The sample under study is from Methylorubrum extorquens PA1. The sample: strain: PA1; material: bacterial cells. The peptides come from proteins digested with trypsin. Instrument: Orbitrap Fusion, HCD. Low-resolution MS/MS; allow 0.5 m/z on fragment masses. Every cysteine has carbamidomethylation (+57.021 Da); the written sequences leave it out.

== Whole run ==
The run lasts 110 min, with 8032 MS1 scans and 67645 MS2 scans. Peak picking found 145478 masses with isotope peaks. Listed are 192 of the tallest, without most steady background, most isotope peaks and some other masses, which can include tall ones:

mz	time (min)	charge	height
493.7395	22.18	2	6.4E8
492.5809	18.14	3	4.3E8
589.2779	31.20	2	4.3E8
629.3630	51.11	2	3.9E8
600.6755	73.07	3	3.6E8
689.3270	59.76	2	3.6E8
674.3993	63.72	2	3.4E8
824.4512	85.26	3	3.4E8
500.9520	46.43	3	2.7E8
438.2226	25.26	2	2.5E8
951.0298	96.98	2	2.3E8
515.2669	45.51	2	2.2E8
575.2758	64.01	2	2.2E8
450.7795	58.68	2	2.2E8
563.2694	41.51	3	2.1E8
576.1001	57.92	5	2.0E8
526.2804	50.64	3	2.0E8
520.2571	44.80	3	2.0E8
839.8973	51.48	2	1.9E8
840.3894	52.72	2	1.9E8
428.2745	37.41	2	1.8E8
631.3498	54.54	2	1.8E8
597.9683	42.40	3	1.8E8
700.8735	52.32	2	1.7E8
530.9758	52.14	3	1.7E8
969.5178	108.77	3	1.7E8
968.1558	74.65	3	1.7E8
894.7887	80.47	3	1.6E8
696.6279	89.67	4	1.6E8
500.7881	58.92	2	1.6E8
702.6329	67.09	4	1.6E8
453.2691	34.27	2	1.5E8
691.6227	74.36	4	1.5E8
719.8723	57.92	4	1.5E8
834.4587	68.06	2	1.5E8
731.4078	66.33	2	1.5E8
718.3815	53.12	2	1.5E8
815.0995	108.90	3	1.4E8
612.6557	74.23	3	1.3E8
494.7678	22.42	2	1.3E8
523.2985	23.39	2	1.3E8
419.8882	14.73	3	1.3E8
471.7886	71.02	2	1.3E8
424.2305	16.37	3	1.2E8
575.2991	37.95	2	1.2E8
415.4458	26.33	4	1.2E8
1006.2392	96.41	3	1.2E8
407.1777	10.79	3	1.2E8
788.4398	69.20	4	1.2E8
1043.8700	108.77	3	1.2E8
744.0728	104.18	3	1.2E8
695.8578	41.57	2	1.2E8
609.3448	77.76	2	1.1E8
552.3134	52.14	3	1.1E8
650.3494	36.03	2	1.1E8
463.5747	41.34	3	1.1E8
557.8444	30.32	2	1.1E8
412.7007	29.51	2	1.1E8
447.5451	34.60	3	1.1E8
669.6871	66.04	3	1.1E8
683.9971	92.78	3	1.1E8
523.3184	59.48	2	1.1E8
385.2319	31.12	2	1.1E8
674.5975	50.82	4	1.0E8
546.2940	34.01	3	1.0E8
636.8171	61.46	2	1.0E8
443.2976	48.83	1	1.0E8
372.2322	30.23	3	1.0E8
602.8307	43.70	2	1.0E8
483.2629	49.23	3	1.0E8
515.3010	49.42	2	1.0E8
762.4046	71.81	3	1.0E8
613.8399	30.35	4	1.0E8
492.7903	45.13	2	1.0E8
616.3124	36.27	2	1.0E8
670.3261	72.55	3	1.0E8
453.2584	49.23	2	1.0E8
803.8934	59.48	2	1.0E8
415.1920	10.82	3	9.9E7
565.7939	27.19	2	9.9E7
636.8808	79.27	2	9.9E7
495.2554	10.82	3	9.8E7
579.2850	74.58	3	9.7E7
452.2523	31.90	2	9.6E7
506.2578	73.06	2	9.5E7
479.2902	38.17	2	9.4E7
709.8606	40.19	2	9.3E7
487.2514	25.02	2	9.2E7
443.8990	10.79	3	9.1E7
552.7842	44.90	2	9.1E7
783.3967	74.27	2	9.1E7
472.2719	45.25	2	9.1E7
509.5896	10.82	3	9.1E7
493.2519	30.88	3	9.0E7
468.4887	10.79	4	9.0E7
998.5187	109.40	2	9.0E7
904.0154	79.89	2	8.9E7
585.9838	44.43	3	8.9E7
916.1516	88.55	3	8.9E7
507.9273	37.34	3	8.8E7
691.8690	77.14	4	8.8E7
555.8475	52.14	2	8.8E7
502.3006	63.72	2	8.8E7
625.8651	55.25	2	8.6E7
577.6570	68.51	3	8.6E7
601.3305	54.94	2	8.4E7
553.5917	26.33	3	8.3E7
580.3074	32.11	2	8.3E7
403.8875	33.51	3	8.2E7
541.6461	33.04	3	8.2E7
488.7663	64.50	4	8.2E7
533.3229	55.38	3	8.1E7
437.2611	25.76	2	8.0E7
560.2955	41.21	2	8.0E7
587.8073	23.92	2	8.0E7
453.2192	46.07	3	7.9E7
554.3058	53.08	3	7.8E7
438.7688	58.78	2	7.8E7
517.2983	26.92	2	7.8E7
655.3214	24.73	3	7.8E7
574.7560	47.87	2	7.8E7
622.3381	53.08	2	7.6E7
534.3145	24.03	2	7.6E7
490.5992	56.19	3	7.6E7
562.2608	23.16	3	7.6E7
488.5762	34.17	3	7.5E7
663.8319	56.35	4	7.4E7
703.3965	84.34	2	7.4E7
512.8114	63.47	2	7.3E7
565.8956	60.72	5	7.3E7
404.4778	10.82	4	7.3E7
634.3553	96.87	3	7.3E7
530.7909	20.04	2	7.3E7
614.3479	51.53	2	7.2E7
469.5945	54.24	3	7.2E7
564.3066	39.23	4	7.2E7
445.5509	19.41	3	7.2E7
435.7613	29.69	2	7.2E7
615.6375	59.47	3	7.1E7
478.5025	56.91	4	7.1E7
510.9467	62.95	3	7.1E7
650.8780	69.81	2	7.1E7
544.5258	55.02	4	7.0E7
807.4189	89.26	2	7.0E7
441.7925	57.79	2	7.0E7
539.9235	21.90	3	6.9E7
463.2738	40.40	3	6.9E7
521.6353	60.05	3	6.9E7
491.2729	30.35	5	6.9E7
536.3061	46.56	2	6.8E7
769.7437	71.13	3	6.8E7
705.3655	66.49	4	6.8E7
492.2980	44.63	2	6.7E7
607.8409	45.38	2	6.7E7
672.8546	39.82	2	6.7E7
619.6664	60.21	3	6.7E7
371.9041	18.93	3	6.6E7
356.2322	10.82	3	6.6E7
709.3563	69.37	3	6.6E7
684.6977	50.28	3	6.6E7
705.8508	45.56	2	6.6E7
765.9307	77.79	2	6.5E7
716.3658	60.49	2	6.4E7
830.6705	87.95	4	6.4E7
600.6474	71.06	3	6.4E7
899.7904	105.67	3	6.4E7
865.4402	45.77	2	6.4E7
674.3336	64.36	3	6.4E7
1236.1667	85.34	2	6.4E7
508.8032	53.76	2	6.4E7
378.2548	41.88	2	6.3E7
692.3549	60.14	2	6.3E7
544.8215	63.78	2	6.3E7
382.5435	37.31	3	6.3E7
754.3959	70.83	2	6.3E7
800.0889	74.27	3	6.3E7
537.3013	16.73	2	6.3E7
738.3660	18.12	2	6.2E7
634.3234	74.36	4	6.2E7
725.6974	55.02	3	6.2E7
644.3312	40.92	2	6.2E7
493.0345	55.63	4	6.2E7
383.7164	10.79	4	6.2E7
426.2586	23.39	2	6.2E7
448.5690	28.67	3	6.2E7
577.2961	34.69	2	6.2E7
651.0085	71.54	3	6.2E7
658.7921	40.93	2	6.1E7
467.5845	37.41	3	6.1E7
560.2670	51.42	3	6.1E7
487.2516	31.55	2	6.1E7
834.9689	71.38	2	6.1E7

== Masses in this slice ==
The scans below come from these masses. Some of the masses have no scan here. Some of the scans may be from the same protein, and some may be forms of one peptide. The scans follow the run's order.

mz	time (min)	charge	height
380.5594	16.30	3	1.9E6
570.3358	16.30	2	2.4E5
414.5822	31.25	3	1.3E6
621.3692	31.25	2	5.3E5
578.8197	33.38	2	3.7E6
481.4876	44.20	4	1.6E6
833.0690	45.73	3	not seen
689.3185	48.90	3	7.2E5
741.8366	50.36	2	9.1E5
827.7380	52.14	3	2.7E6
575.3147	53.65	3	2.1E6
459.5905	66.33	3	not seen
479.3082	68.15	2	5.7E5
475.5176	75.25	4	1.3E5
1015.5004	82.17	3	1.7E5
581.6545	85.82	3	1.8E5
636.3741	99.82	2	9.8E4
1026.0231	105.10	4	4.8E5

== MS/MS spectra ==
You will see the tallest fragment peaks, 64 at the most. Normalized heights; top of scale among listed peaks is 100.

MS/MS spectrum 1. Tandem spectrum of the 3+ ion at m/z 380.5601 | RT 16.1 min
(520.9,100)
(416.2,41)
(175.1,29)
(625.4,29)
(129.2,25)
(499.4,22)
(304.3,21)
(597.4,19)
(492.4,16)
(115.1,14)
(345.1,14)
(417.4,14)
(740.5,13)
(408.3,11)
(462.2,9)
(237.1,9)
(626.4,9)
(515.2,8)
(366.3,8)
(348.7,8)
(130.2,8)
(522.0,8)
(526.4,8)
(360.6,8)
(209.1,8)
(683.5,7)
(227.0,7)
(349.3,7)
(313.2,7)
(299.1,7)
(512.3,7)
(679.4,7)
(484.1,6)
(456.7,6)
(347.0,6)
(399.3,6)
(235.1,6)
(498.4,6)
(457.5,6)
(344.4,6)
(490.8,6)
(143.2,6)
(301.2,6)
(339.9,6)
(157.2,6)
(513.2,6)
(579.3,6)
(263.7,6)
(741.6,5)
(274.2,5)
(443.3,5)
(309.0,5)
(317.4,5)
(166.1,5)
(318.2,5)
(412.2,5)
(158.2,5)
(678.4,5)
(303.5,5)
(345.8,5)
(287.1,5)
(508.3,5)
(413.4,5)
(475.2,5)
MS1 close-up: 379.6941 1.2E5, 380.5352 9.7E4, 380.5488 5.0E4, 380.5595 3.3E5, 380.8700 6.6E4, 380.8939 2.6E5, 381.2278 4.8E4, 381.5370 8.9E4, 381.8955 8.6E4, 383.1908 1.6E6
Potential peptides:
1. VGSRGPAVAAVR, probability 99%
Source protein: L,D-transpeptidase family protein (KEC54_08040, A0A1P8QIM4, Methylorubrum extorquens)
Assignments: a(2) at 129.2, y(1) at 175.1, y(2) at 274.2, b(7)-H2O²⁺ at 304.3, y(3) at 345.1, y(4) at 416.2, y(4) isotope at 417.4, y(10)²⁺ at 492.4, y(5) at 515.2, y(11)²⁺ at 520.9, b(7) at 625.4, b(7) isotope at 626.4, y(7) at 683.5, y(8) at 740.5, y(8) isotope at 741.6

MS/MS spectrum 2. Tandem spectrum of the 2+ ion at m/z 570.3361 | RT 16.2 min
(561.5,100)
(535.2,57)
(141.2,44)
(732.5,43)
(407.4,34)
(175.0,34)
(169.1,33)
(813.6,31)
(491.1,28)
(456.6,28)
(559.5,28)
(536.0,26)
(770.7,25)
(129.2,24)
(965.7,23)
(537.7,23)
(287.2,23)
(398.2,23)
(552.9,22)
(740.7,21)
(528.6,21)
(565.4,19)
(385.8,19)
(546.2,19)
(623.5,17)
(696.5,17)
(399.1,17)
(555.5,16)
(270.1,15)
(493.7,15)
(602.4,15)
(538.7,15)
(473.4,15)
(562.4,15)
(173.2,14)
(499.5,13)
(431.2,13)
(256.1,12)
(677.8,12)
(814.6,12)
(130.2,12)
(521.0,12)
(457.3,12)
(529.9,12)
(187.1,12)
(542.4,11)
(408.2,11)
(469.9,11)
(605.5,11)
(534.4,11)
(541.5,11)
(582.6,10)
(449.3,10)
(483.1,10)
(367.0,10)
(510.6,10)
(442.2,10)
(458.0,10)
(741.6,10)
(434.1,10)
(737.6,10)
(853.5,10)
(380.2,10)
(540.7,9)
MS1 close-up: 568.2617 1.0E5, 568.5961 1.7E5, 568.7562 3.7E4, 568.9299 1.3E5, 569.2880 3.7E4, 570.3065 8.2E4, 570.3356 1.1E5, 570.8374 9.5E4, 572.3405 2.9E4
Same neutral mass as scan 1, at another charge and at about the same time. Shared peaks include scan 1's y(1), y(8) and y(11)²⁺.
Potential peptides:
1. VGSRGPAVAAVR, probability 95%
Source protein: L,D-transpeptidase family protein (KEC54_08040, A0A1P8QIM4, Methylorubrum extorquens)
Assignments: a(2) at 129.2, y(1) at 175.0, b(5) at 457.3, y(11)²⁺ at 521.0, precursor-H2O²⁺ at 561.5, y(8) at 740.7, y(8) isotope at 741.6, b(11) at 965.7

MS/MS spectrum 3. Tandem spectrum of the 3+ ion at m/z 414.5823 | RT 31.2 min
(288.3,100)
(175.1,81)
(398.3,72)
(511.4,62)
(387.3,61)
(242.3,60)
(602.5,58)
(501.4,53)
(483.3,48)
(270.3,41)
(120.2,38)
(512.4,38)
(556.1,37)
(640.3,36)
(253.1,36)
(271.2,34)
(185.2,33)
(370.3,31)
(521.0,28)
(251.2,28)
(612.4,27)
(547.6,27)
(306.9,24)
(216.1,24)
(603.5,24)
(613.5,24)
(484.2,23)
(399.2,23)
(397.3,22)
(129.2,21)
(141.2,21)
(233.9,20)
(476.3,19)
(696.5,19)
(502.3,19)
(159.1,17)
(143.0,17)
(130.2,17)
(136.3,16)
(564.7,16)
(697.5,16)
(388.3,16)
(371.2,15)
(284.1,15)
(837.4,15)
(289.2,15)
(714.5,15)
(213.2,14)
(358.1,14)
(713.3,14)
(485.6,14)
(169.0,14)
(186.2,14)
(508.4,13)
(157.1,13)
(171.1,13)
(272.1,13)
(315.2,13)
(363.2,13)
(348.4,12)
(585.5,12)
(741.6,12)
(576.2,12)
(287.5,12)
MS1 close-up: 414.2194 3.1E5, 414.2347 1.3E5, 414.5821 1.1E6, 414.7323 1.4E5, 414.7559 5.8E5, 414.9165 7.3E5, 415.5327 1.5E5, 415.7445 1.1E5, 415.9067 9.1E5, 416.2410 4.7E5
Potential peptides:
1. LRQLETNVIR, probability 99%
Source protein: L,D-transpeptidase family protein (KEC54_08040, A0A1P8QIM4, Methylorubrum extorquens)
Assignments: y(1) at 175.1, a(2) at 242.3, y(4)²⁺ at 251.2, b(2) at 270.3, y(2) at 288.3, a(3) at 370.3, y(3) at 387.3, y(3) isotope at 388.3, b(3) at 398.3, b(3) isotope at 399.2, y(4)-H2O at 483.3, y(4) at 501.4, y(4) isotope at 502.3, b(4) at 511.4, y(5) at 602.5, y(5) isotope at 603.5, b(5) at 640.3

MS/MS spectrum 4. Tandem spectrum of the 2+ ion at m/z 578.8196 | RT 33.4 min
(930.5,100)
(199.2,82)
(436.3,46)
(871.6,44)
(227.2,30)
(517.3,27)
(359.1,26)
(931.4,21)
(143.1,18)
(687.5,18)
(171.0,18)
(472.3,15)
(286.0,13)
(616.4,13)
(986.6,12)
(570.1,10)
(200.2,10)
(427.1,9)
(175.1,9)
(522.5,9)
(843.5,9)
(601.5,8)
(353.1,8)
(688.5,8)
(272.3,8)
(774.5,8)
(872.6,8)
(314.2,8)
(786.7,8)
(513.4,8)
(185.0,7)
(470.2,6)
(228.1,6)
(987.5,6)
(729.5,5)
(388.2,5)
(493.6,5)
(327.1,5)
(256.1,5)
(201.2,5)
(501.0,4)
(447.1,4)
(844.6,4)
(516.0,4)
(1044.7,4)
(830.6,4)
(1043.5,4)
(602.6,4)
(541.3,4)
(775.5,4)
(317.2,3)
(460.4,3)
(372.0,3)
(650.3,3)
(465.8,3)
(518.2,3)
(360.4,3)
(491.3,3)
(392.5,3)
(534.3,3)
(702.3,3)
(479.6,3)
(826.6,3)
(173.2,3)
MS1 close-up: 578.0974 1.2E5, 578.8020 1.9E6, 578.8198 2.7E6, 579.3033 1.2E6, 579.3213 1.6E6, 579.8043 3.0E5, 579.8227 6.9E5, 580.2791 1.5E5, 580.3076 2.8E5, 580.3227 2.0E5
Potential peptides:
1. ILSGGQEISPR, probability 99%
Source protein: L,D-transpeptidase family protein (KEC54_08040, A0A1P8QIM4, Methylorubrum extorquens)
Assignments: y(1) at 175.1, a(2) at 199.2, b(2) at 227.2, y(2) at 272.3, b(3) at 314.2, b(4)-H2O at 353.1, y(3) at 359.1, y(9)²⁺ at 465.8, y(4) at 472.3, y(10)²⁺ at 522.5, precursor-H2O²⁺ at 570.1, y(5) at 601.5, y(5) isotope at 602.6, y(6) at 729.5, y(8) at 843.5, y(8) isotope at 844.6, y(9) at 930.5, y(9) isotope at 931.4, y(10) at 1043.5

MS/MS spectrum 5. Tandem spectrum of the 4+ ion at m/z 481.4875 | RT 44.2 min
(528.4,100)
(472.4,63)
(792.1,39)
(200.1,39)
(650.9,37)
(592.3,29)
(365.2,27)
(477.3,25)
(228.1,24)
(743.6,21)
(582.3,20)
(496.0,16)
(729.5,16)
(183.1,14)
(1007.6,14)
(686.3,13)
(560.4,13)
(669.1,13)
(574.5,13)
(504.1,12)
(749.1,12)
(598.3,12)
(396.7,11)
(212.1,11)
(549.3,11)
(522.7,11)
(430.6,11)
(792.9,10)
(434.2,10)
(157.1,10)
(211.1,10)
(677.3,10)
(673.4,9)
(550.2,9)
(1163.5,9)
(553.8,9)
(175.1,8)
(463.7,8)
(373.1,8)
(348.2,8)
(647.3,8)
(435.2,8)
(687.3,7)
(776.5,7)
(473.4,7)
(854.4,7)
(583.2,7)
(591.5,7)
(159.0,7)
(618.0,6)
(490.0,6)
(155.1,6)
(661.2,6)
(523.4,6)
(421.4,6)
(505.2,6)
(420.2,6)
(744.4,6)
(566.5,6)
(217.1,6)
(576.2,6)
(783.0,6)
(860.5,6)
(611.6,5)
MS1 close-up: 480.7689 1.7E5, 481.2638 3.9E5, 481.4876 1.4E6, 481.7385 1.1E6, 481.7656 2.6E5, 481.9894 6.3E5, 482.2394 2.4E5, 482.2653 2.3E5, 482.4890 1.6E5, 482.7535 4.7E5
Potential peptides:
1. INIPNAHGVFMHDTNSR, probability 99%
Source protein: L,D-transpeptidase family protein (KEC54_08040, A0A1P8QIM4, Methylorubrum extorquens)
Assignments: y(1)-H2O at 157.1, y(1) at 175.1, a(2) at 200.1, b(2)-NH3 at 211.1, b(2) at 228.1, y(6)²⁺ at 365.2, b(4)-H2O at 420.2, y(11)³⁺ at 434.2, y(4) at 477.3, y(8)²⁺ at 504.1, b(10)-H2O²⁺ at 523.4, y(14)³⁺ at 528.4, y(9)²⁺ at 553.8, y(10)²⁺ at 582.3, y(5) at 592.3, y(11)²⁺ at 650.9, y(12)-H2O²⁺ at 677.3, y(12)²⁺ at 686.3, y(6) at 729.5, y(13)²⁺ at 743.6, y(14)-H2O²⁺ at 783.0, y(14)²⁺ at 792.1, y(7) at 860.5, y(8) at 1007.6, y(10) at 1163.5

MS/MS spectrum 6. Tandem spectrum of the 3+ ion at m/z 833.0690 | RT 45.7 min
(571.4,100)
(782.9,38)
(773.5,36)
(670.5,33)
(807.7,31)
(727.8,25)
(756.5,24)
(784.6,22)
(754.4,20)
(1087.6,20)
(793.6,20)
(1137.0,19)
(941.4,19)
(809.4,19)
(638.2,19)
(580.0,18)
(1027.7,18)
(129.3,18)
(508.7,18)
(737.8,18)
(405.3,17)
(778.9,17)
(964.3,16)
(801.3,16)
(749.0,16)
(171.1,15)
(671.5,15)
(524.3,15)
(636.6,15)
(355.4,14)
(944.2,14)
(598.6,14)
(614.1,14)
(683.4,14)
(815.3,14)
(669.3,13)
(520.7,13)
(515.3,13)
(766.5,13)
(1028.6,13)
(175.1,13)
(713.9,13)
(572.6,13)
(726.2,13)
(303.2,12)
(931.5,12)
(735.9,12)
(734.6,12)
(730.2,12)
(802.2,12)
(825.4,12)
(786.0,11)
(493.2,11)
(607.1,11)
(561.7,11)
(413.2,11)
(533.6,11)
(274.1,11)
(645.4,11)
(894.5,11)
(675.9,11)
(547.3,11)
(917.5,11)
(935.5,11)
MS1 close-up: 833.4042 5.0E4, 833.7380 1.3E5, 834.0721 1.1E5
Potential peptides:
1. HGLSQTGQMSPATQAAM(ox)NVPAEVR, probability 90%
Source protein: L,D-transpeptidase family protein (KEC54_08040, A0A1P8QIM4, Methylorubrum extorquens)
Assignments: y(1) at 175.1, y(2) at 274.1, b(8)²⁺ at 405.3, y(5) at 571.4, y(5) isotope at 572.6, b(12)²⁺ at 598.6, y(6) at 670.5, y(6) isotope at 671.5, y(14)²⁺ at 735.9, y(7)-H2O at 766.5, y(7) at 784.6, b(8) at 809.4, y(8) at 931.5, b(19)²⁺ at 964.3, b(10) at 1027.7, b(10) isotope at 1028.6

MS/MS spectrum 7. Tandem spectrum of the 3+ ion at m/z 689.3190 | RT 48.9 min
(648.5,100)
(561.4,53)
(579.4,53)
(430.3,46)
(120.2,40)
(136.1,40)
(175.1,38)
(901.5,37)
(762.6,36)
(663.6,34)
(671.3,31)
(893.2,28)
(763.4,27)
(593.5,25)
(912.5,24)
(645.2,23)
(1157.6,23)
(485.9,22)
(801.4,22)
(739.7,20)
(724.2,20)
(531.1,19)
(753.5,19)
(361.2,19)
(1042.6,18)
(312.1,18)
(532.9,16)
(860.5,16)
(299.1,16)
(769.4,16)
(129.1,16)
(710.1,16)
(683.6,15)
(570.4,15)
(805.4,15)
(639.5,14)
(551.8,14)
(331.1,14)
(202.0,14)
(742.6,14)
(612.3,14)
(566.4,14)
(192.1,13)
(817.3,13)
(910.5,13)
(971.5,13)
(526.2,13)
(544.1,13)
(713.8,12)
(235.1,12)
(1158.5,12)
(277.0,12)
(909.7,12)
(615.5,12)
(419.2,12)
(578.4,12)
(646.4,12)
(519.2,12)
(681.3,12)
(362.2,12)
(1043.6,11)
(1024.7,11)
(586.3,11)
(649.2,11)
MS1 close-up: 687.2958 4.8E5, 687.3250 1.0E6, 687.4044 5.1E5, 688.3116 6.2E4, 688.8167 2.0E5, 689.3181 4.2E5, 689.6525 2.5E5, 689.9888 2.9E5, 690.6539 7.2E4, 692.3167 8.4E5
Potential peptides:
1. YTYRQDSGADFNSMGVVR, probability 99%
Source protein: L,D-transpeptidase family protein (KEC54_08040, A0A1P8QIM4, Methylorubrum extorquens)
Assignments: imm(F) at 120.2, imm(Y) at 136.1, y(1) at 175.1, y(4) at 430.3, y(5) at 561.4, b(4)-H2O at 566.4, b(10)-H2O²⁺ at 570.4, b(10)²⁺ at 579.4, y(6) at 648.5, precursor-H2O³⁺ at 683.6, b(12)²⁺ at 710.1, b(13)²⁺ at 753.5, y(7) at 762.6, y(16)²⁺ at 901.5, y(8) at 909.7, b(8) at 971.5, y(9) at 1024.7, b(9) at 1042.6, b(9) isotope at 1043.6, b(10) at 1157.6, b(10) isotope at 1158.5

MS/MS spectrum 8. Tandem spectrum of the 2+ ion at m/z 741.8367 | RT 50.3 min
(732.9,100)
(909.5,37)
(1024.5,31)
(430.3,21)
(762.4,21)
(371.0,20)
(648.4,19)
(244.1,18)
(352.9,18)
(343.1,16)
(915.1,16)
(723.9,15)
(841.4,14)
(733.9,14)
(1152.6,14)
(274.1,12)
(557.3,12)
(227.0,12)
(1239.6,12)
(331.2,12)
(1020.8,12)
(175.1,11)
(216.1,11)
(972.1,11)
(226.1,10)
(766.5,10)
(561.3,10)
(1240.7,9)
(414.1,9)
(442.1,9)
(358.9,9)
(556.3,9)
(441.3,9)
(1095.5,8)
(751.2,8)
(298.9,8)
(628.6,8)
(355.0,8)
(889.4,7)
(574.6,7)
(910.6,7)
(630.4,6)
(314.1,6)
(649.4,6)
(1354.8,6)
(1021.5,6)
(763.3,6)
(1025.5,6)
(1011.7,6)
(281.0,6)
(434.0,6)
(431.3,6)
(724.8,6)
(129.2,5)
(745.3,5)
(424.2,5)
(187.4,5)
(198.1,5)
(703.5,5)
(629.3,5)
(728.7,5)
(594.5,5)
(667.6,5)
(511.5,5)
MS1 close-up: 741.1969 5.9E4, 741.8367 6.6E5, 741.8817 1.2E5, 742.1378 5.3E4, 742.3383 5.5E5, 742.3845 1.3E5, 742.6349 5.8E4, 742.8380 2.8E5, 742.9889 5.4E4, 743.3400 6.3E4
Relative to scan 7, the neutral mass is about 583.28 Da lighter. The peaks in common include scan 7's y(1), y(4), y(5), y(6), y(7), y(8) and y(9).
Potential peptides:
1. QDSGADFNSMGVVR, probability 99%
Source protein: L,D-transpeptidase family protein (KEC54_08040, A0A1P8QIM4, Methylorubrum extorquens)
Assignments: y(1) at 175.1, a(2) at 216.1, b(2)-H2O at 226.1, b(2)-NH3 at 227.0, b(2) at 244.1, y(2) at 274.1, b(3)-NH3 at 314.1, b(3) at 331.2, b(4)-NH3 at 371.0, y(4) at 430.3, b(5)-H2O at 441.3, b(5)-NH3 at 442.1, b(6)-H2O at 556.3, b(6)-NH3 at 557.3, y(5) at 561.3, y(6)-H2O at 630.4, y(6) at 648.4, y(6) isotope at 649.4, precursor-H2O²⁺ at 732.9, y(7) at 762.4, y(7) isotope at 763.3, y(8) at 909.5, y(8) isotope at 910.6, y(9) at 1024.5, y(10) at 1095.5, y(11) at 1152.6, y(12) at 1239.6, y(12) isotope at 1240.7

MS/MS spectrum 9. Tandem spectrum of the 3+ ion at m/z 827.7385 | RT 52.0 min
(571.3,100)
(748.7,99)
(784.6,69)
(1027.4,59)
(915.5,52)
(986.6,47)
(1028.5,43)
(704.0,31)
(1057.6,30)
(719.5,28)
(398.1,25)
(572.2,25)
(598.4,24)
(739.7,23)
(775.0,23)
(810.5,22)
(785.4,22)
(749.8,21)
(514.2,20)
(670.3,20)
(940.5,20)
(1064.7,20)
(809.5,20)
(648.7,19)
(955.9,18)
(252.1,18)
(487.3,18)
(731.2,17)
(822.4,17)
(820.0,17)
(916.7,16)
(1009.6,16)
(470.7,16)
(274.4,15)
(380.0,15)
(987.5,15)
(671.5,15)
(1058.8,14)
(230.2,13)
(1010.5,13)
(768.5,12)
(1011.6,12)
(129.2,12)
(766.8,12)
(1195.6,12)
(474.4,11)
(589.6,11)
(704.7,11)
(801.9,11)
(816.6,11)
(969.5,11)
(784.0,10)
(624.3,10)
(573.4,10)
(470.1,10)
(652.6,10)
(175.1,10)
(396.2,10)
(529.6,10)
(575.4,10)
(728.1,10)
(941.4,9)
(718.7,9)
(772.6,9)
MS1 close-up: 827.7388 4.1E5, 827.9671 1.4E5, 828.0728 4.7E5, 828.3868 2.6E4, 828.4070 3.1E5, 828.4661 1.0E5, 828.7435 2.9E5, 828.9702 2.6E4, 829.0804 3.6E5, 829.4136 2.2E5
Against scan 6, this peptide measures about 15.99 Da lighter. Recurring here: that scan's b(8), b(10), b(12)²⁺, y(1), y(2), y(5) and y(7). Moved by the same mass, divided by the ion's charge: scan 6's y(8) to 915.5, y(14)²⁺ to 728.1.
Potential peptides:
1. HGLSQTGQMSPATQAAMNVPAEVR, probability 99%
Source protein: L,D-transpeptidase family protein (KEC54_08040, A0A1P8QIM4, Methylorubrum extorquens)
Assignments: y(1) at 175.1, y(2) at 274.4, b(9)²⁺ at 470.7, y(4) at 474.4, b(10)²⁺ at 514.2, y(10)²⁺ at 529.6, y(5) at 571.3, y(5) isotope at 572.2, b(12)²⁺ at 598.4, b(6) at 624.3, y(6) or y(13)-H2O²⁺ at 670.3, b(14)-H2O²⁺ at 704.0, y(14)²⁺ at 728.1, b(15)²⁺ at 748.7, b(16)-H2O²⁺ at 775.0, b(16)²⁺ at 784.0, y(7) at 784.6, b(8) at 809.5, y(8) at 915.5, b(9) at 940.5, b(9) isotope at 941.4, y(9)-NH3 at 969.5, y(9) at 986.6, y(9) isotope at 987.5, b(10)-H2O at 1009.6, b(10) at 1027.4, b(10) isotope at 1028.5, y(10) at 1057.6, b(12) at 1195.6

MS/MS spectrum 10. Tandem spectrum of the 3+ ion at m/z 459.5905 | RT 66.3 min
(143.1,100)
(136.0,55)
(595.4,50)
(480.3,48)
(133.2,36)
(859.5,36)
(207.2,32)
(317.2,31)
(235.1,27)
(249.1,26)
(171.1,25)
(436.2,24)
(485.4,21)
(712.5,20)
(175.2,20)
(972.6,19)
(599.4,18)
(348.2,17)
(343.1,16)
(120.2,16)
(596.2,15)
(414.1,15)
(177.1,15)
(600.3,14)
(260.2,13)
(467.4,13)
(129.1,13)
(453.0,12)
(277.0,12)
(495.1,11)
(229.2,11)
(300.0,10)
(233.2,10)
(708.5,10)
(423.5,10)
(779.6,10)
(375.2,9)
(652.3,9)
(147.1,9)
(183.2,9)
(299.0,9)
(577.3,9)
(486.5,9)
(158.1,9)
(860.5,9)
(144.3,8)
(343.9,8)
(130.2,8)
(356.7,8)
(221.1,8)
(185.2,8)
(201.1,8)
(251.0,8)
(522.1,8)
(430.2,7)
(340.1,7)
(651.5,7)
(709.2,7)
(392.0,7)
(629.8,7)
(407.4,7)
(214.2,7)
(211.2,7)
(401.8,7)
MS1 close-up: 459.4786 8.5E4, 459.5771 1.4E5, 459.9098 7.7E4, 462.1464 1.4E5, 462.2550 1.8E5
Potential peptides:
1. GIAYLFISHDLK, probability 95%
Source protein: Microcin ABC transporter ATP-binding protein (BK022_12200, A0A1S1P571, Methylorubrum extorquens)
Assignments: imm(F) at 120.2, y(1)-H2O at 129.1, imm(Y) at 136.0, a(2) at 143.1, y(1) at 147.1, b(2) at 171.1, a(3) at 214.2, y(2) at 260.2, y(6)²⁺ at 356.7, y(3) at 375.2, y(7)²⁺ at 430.2, y(5) at 599.4, y(11)-H2O²⁺ at 651.5, y(6) at 712.5, y(7) at 859.5, y(7) isotope at 860.5, y(8) at 972.6

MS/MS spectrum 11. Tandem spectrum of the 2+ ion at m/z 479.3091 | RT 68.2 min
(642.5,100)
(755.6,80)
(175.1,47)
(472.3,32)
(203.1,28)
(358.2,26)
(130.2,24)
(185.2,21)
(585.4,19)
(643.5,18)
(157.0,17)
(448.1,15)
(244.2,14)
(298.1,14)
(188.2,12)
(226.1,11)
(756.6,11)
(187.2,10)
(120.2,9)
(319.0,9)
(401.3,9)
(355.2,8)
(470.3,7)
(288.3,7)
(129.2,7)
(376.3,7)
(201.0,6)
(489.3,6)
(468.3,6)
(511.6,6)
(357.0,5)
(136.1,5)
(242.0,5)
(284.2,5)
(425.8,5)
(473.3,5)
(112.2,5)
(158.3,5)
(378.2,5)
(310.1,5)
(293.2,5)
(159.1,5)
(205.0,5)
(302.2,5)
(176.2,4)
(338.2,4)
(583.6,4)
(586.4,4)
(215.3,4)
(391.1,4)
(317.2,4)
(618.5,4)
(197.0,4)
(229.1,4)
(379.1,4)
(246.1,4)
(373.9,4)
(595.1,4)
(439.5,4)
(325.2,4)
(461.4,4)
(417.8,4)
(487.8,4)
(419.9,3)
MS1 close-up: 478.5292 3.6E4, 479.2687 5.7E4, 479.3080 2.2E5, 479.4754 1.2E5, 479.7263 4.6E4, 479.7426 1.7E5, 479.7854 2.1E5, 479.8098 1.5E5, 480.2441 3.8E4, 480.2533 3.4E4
Potential peptides:
1. TTLGLALLR, probability 99%
Source protein: Microcin ABC transporter ATP-binding protein (BK022_12200, A0A1S1P571, Methylorubrum extorquens)
Assignments: y(1)-H2O at 157.0, y(1) or a(2) at 175.1, b(2)-H2O at 185.2, b(2) at 203.1, b(3)-H2O at 298.1, b(4)-H2O at 355.2, y(3) at 401.3, b(5)-H2O at 468.3, y(4) at 472.3, y(4) isotope at 473.3, y(5) at 585.4, y(5) isotope at 586.4, y(6) at 642.5, y(6) isotope at 643.5, y(7) at 755.6, y(7) isotope at 756.6

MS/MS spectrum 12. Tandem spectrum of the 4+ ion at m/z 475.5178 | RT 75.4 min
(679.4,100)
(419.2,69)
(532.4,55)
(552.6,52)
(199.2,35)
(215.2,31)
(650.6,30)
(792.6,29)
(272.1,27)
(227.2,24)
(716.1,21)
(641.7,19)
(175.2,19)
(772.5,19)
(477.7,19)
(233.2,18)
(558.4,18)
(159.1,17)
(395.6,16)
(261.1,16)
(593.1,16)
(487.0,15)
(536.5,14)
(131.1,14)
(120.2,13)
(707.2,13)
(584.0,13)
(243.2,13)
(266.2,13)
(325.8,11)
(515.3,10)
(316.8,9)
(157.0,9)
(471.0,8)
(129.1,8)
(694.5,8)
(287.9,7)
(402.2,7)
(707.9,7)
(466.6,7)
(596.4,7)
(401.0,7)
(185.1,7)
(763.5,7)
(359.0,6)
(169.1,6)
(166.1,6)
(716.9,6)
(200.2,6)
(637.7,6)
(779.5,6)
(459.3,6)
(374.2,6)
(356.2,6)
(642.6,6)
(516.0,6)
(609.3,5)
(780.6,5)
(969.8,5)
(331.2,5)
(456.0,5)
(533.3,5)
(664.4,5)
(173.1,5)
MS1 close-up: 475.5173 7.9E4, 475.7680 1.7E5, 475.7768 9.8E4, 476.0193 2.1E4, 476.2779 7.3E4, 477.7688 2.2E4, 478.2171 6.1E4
Potential peptides:
1. ILELMDLVGIRDAERR, probability 99%
Source protein: Microcin ABC transporter ATP-binding protein (BK022_12200, A0A1S1P571, Methylorubrum extorquens)
Assignments: y(1)-H2O at 157.0, y(2)²⁺ at 166.1, y(1) at 175.2, a(2) at 199.2, b(2) at 227.2, y(4)²⁺ at 266.2, y(2) at 331.2, b(3) at 356.2, y(10)³⁺ at 395.6, precursor-H2O⁴⁺ at 471.0, y(12)³⁺ or y(8)-H2O²⁺ at 477.7, y(8)²⁺ at 487.0, y(13)³⁺ at 515.3, y(9)²⁺ at 536.5, y(14)³⁺ at 558.4, y(10)-H2O²⁺ at 584.0, y(10)²⁺ at 593.1, y(11)²⁺ at 650.6, y(12)²⁺ at 716.1, y(13)²⁺ at 772.5

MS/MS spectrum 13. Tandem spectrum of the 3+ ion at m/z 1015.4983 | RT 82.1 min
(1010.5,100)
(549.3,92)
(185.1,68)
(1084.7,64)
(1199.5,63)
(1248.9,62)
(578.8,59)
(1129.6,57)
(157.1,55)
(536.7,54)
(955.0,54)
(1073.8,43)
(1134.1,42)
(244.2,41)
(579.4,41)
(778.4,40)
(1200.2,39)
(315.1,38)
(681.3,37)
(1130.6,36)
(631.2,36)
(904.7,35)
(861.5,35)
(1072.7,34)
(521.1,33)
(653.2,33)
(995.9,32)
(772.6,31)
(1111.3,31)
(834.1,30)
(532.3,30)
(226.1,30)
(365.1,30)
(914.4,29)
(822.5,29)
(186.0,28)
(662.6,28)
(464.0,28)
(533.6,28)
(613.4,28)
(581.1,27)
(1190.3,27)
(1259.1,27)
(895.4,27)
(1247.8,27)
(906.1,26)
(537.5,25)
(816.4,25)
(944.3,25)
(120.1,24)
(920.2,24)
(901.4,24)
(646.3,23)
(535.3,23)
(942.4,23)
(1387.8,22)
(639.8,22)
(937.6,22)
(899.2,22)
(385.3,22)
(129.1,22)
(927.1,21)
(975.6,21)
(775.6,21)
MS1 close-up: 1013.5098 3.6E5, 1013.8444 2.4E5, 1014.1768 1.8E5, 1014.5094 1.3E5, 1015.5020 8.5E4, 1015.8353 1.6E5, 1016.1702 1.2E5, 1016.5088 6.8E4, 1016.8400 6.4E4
Potential peptides:
1. ALSNYVMVMQHGQVVEEGPAEEIFAAPK, probability 99%
Source protein: Microcin ABC transporter ATP-binding protein (BK022_12200, A0A1S1P571, Methylorubrum extorquens)
Assignments: imm(F) at 120.1, y(1)-H2O at 129.1, a(2) at 157.1, b(2) at 185.1, y(2)-H2O at 226.1, y(2) at 244.2, y(3) at 315.1, b(5)-NH3 at 532.3, b(5) at 549.3, y(6) at 646.3, y(7) at 775.6, b(8)-NH3 at 861.5, y(8) at 904.7, y(9) at 975.6, y(10) at 1072.7, y(11) at 1129.6, y(11) isotope at 1130.6, y(22)-H2O²⁺ at 1190.3, y(22)²⁺ at 1199.5, b(22)²⁺ at 1200.2, b(23)-H2O²⁺ at 1247.8, y(23)²⁺ at 1248.9, y(13) at 1387.8

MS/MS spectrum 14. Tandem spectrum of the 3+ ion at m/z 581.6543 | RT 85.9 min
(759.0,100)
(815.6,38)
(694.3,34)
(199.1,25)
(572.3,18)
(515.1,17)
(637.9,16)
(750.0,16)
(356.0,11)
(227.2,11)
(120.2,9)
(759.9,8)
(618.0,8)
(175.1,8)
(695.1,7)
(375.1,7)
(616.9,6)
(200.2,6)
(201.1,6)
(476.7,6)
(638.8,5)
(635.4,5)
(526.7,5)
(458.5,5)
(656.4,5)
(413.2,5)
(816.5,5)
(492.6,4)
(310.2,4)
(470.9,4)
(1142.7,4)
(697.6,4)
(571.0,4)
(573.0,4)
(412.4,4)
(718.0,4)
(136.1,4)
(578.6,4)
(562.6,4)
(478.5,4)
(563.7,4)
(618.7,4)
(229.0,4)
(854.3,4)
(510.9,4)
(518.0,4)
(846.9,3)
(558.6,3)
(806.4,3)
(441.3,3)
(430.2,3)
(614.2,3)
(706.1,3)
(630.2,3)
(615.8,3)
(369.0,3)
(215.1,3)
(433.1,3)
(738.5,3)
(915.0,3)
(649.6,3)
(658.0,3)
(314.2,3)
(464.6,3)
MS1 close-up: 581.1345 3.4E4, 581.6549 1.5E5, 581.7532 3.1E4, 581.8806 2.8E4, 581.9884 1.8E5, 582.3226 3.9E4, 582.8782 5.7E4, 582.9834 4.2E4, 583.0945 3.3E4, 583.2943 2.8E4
Relative to scan 12, the neutral mass is about 156.10 Da lighter. The peaks in common include scan 12's b(2), b(3) and y(1). Moved by the same mass, divided by the ion's charge: scan 12's y(10)²⁺ to 515.1 (y(9)²⁺ here), y(12)²⁺ to 637.9 (y(11)²⁺ here), y(13)²⁺ to 694.3 (y(12)²⁺ here).
Potential peptides:
1. ILELMDLVGIRDAER, probability 99%
Source protein: Microcin ABC transporter ATP-binding protein (BK022_12200, A0A1S1P571, Methylorubrum extorquens)
Assignments: y(1) at 175.1, a(2) at 199.1, b(2) at 227.2, b(3) at 356.0, y(3) at 375.1, y(9)²⁺ at 515.1, y(10)²⁺ or a(5) at 572.3, y(11)²⁺ at 637.9, y(12)²⁺ at 694.3, y(13)-H2O²⁺ at 750.0, y(13)²⁺ at 759.0, y(14)²⁺ at 815.6

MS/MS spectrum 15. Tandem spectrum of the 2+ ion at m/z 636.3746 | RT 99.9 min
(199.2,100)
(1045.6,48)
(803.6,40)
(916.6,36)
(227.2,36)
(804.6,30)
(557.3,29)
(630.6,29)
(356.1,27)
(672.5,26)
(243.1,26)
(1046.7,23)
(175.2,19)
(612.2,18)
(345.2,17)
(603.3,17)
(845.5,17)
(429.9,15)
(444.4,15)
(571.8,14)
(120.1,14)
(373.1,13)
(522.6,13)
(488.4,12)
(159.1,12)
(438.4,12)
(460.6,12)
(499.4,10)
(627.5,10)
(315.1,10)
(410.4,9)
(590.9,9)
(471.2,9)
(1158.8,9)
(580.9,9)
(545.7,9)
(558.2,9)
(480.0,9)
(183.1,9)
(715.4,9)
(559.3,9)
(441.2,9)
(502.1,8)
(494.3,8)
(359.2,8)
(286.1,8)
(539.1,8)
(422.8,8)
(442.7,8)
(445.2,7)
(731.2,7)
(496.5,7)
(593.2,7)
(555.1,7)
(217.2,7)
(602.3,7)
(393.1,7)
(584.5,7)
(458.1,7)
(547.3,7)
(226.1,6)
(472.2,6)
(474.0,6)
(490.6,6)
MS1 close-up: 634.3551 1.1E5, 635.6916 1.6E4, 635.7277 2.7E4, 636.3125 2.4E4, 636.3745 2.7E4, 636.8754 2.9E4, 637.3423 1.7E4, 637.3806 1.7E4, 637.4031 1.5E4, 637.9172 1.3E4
Against scan 14, this peptide measures about 471.21 Da lighter. Shared peaks include that scan's b(2), b(3) and y(1).
Potential peptides:
1. ILELMDLVGIR, probability 99%
Source protein: Microcin ABC transporter ATP-binding protein (BK022_12200, A0A1S1P571, Methylorubrum extorquens)
Assignments: y(1) at 175.2, a(2) at 199.2, b(2) at 227.2, y(3) at 345.2, b(3) at 356.1, y(4) at 444.4, y(5) at 557.3, y(5) isotope at 558.2, precursor-H2O²⁺ at 627.5, y(6) at 672.5, b(6) at 715.4, y(7) at 803.6, y(8) at 916.6, y(9) at 1045.6, y(9) isotope at 1046.7, y(10) at 1158.8

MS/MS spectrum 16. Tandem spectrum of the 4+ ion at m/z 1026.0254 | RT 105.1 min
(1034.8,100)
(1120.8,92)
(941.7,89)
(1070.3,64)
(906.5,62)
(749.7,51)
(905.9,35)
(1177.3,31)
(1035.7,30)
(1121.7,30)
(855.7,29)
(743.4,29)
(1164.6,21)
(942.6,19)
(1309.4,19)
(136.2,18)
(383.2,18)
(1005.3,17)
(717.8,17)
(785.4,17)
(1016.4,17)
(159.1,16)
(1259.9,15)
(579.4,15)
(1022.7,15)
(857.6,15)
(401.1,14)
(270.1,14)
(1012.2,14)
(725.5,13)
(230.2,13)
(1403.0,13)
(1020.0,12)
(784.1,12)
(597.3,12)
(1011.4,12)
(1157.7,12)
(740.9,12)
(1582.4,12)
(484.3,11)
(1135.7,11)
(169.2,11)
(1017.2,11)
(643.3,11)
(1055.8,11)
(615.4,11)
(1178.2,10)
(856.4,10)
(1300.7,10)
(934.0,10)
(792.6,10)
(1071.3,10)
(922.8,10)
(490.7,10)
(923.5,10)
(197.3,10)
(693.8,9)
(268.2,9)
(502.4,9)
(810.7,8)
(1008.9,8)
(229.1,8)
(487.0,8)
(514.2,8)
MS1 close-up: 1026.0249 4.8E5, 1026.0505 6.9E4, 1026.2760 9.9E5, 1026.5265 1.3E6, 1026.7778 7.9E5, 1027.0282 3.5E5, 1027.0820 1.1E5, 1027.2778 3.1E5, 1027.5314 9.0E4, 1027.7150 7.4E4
Potential peptides:
1. IDATLTQPVPVYWTYITAWATPDGTVQFRDDIYKR, probability 99%
Source protein: L,D-transpeptidase family protein (KEC54_08040, A0A1P8QIM4, Methylorubrum extorquens)
Assignments: imm(Y) at 136.2, imm(W) at 159.1, b(2) at 229.1, b(4)-H2O at 383.2, b(4) at 401.1, b(5) at 514.2, y(4) at 579.4, b(6)-H2O at 597.3, b(6) at 615.4, b(7)-H2O at 725.5, b(7) at 743.4, y(12)²⁺ at 749.7, y(20)³⁺ at 785.4, y(14)²⁺ at 855.7, y(15)²⁺ at 905.9, y(16)²⁺ at 941.7, y(25)³⁺ at 1022.7, y(17)²⁺ at 1034.8, y(18)²⁺ at 1070.3, y(19)²⁺ at 1120.8, b(11) at 1135.7, y(20)²⁺ at 1177.3, y(22)²⁺ at 1309.4

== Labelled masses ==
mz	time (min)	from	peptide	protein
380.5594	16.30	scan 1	VGSRGPAVAAVR	L,D-transpeptidase family protein (A0A1P8QIM4)
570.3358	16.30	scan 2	VGSRGPAVAAVR	L,D-transpeptidase family protein (A0A1P8QIM4)
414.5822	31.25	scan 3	LRQLETNVIR	L,D-transpeptidase family protein (A0A1P8QIM4)
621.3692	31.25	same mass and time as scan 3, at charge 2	LRQLETNVIR	L,D-transpeptidase family protein (A0A1P8QIM4)
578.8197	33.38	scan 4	ILSGGQEISPR	L,D-transpeptidase family protein (A0A1P8QIM4)
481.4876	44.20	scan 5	INIPNAHGVFMHDTNSR	L,D-transpeptidase family protein (A0A1P8QIM4)
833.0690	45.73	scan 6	HGLSQTGQMSPATQAAM(ox)NVPAEVR	L,D-transpeptidase family protein (A0A1P8QIM4)
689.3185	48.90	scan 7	YTYRQDSGADFNSMGVVR	L,D-transpeptidase family protein (A0A1P8QIM4)
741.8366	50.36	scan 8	QDSGADFNSMGVVR	L,D-transpeptidase family protein (A0A1P8QIM4)
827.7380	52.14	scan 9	HGLSQTGQMSPATQAAMNVPAEVR	L,D-transpeptidase family protein (A0A1P8QIM4)
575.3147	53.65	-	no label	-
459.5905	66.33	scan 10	GIAYLFISHDLK	Microcin ABC transporter ATP-binding protein (A0A1S1P571)
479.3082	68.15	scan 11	TTLGLALLR	Microcin ABC transporter ATP-binding protein (A0A1S1P571)
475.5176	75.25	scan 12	ILELMDLVGIRDAERR	Microcin ABC transporter ATP-binding protein (A0A1S1P571)
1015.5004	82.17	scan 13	ALSNYVMVMQHGQVVEEGPAEEIFAAPK	Microcin ABC transporter ATP-binding protein (A0A1S1P571)
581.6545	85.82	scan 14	ILELMDLVGIRDAER	Microcin ABC transporter ATP-binding protein (A0A1S1P571)
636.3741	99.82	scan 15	ILELMDLVGIR	Microcin ABC transporter ATP-binding protein (A0A1S1P571)
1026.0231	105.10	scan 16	IDATLTQPVPVYWTYITAWATPDGTVQFRDDIYKR	L,D-transpeptidase family protein (A0A1P8QIM4)

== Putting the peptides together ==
- Scans 1, 2, 3, 4, 5, 6, 7, 8, 9 and 16: 8 peptides of L,D-transpeptidase family protein (KEC54_08040, A0A1P8QIM4, Methylorubrum extorquens). These scans cover residues 94-105, 139-172, 262-272, 284-318 and 367-401 of its 434 residues.
- Scans 10, 11, 12, 13, 14 and 15: 6 peptides of Microcin ABC transporter ATP-binding protein (BK022_12200, A0A1S1P571, Methylorubrum extorquens). These scans cover residues 133-148, 325-333, 475-486 and 490-517 of its 542 residues.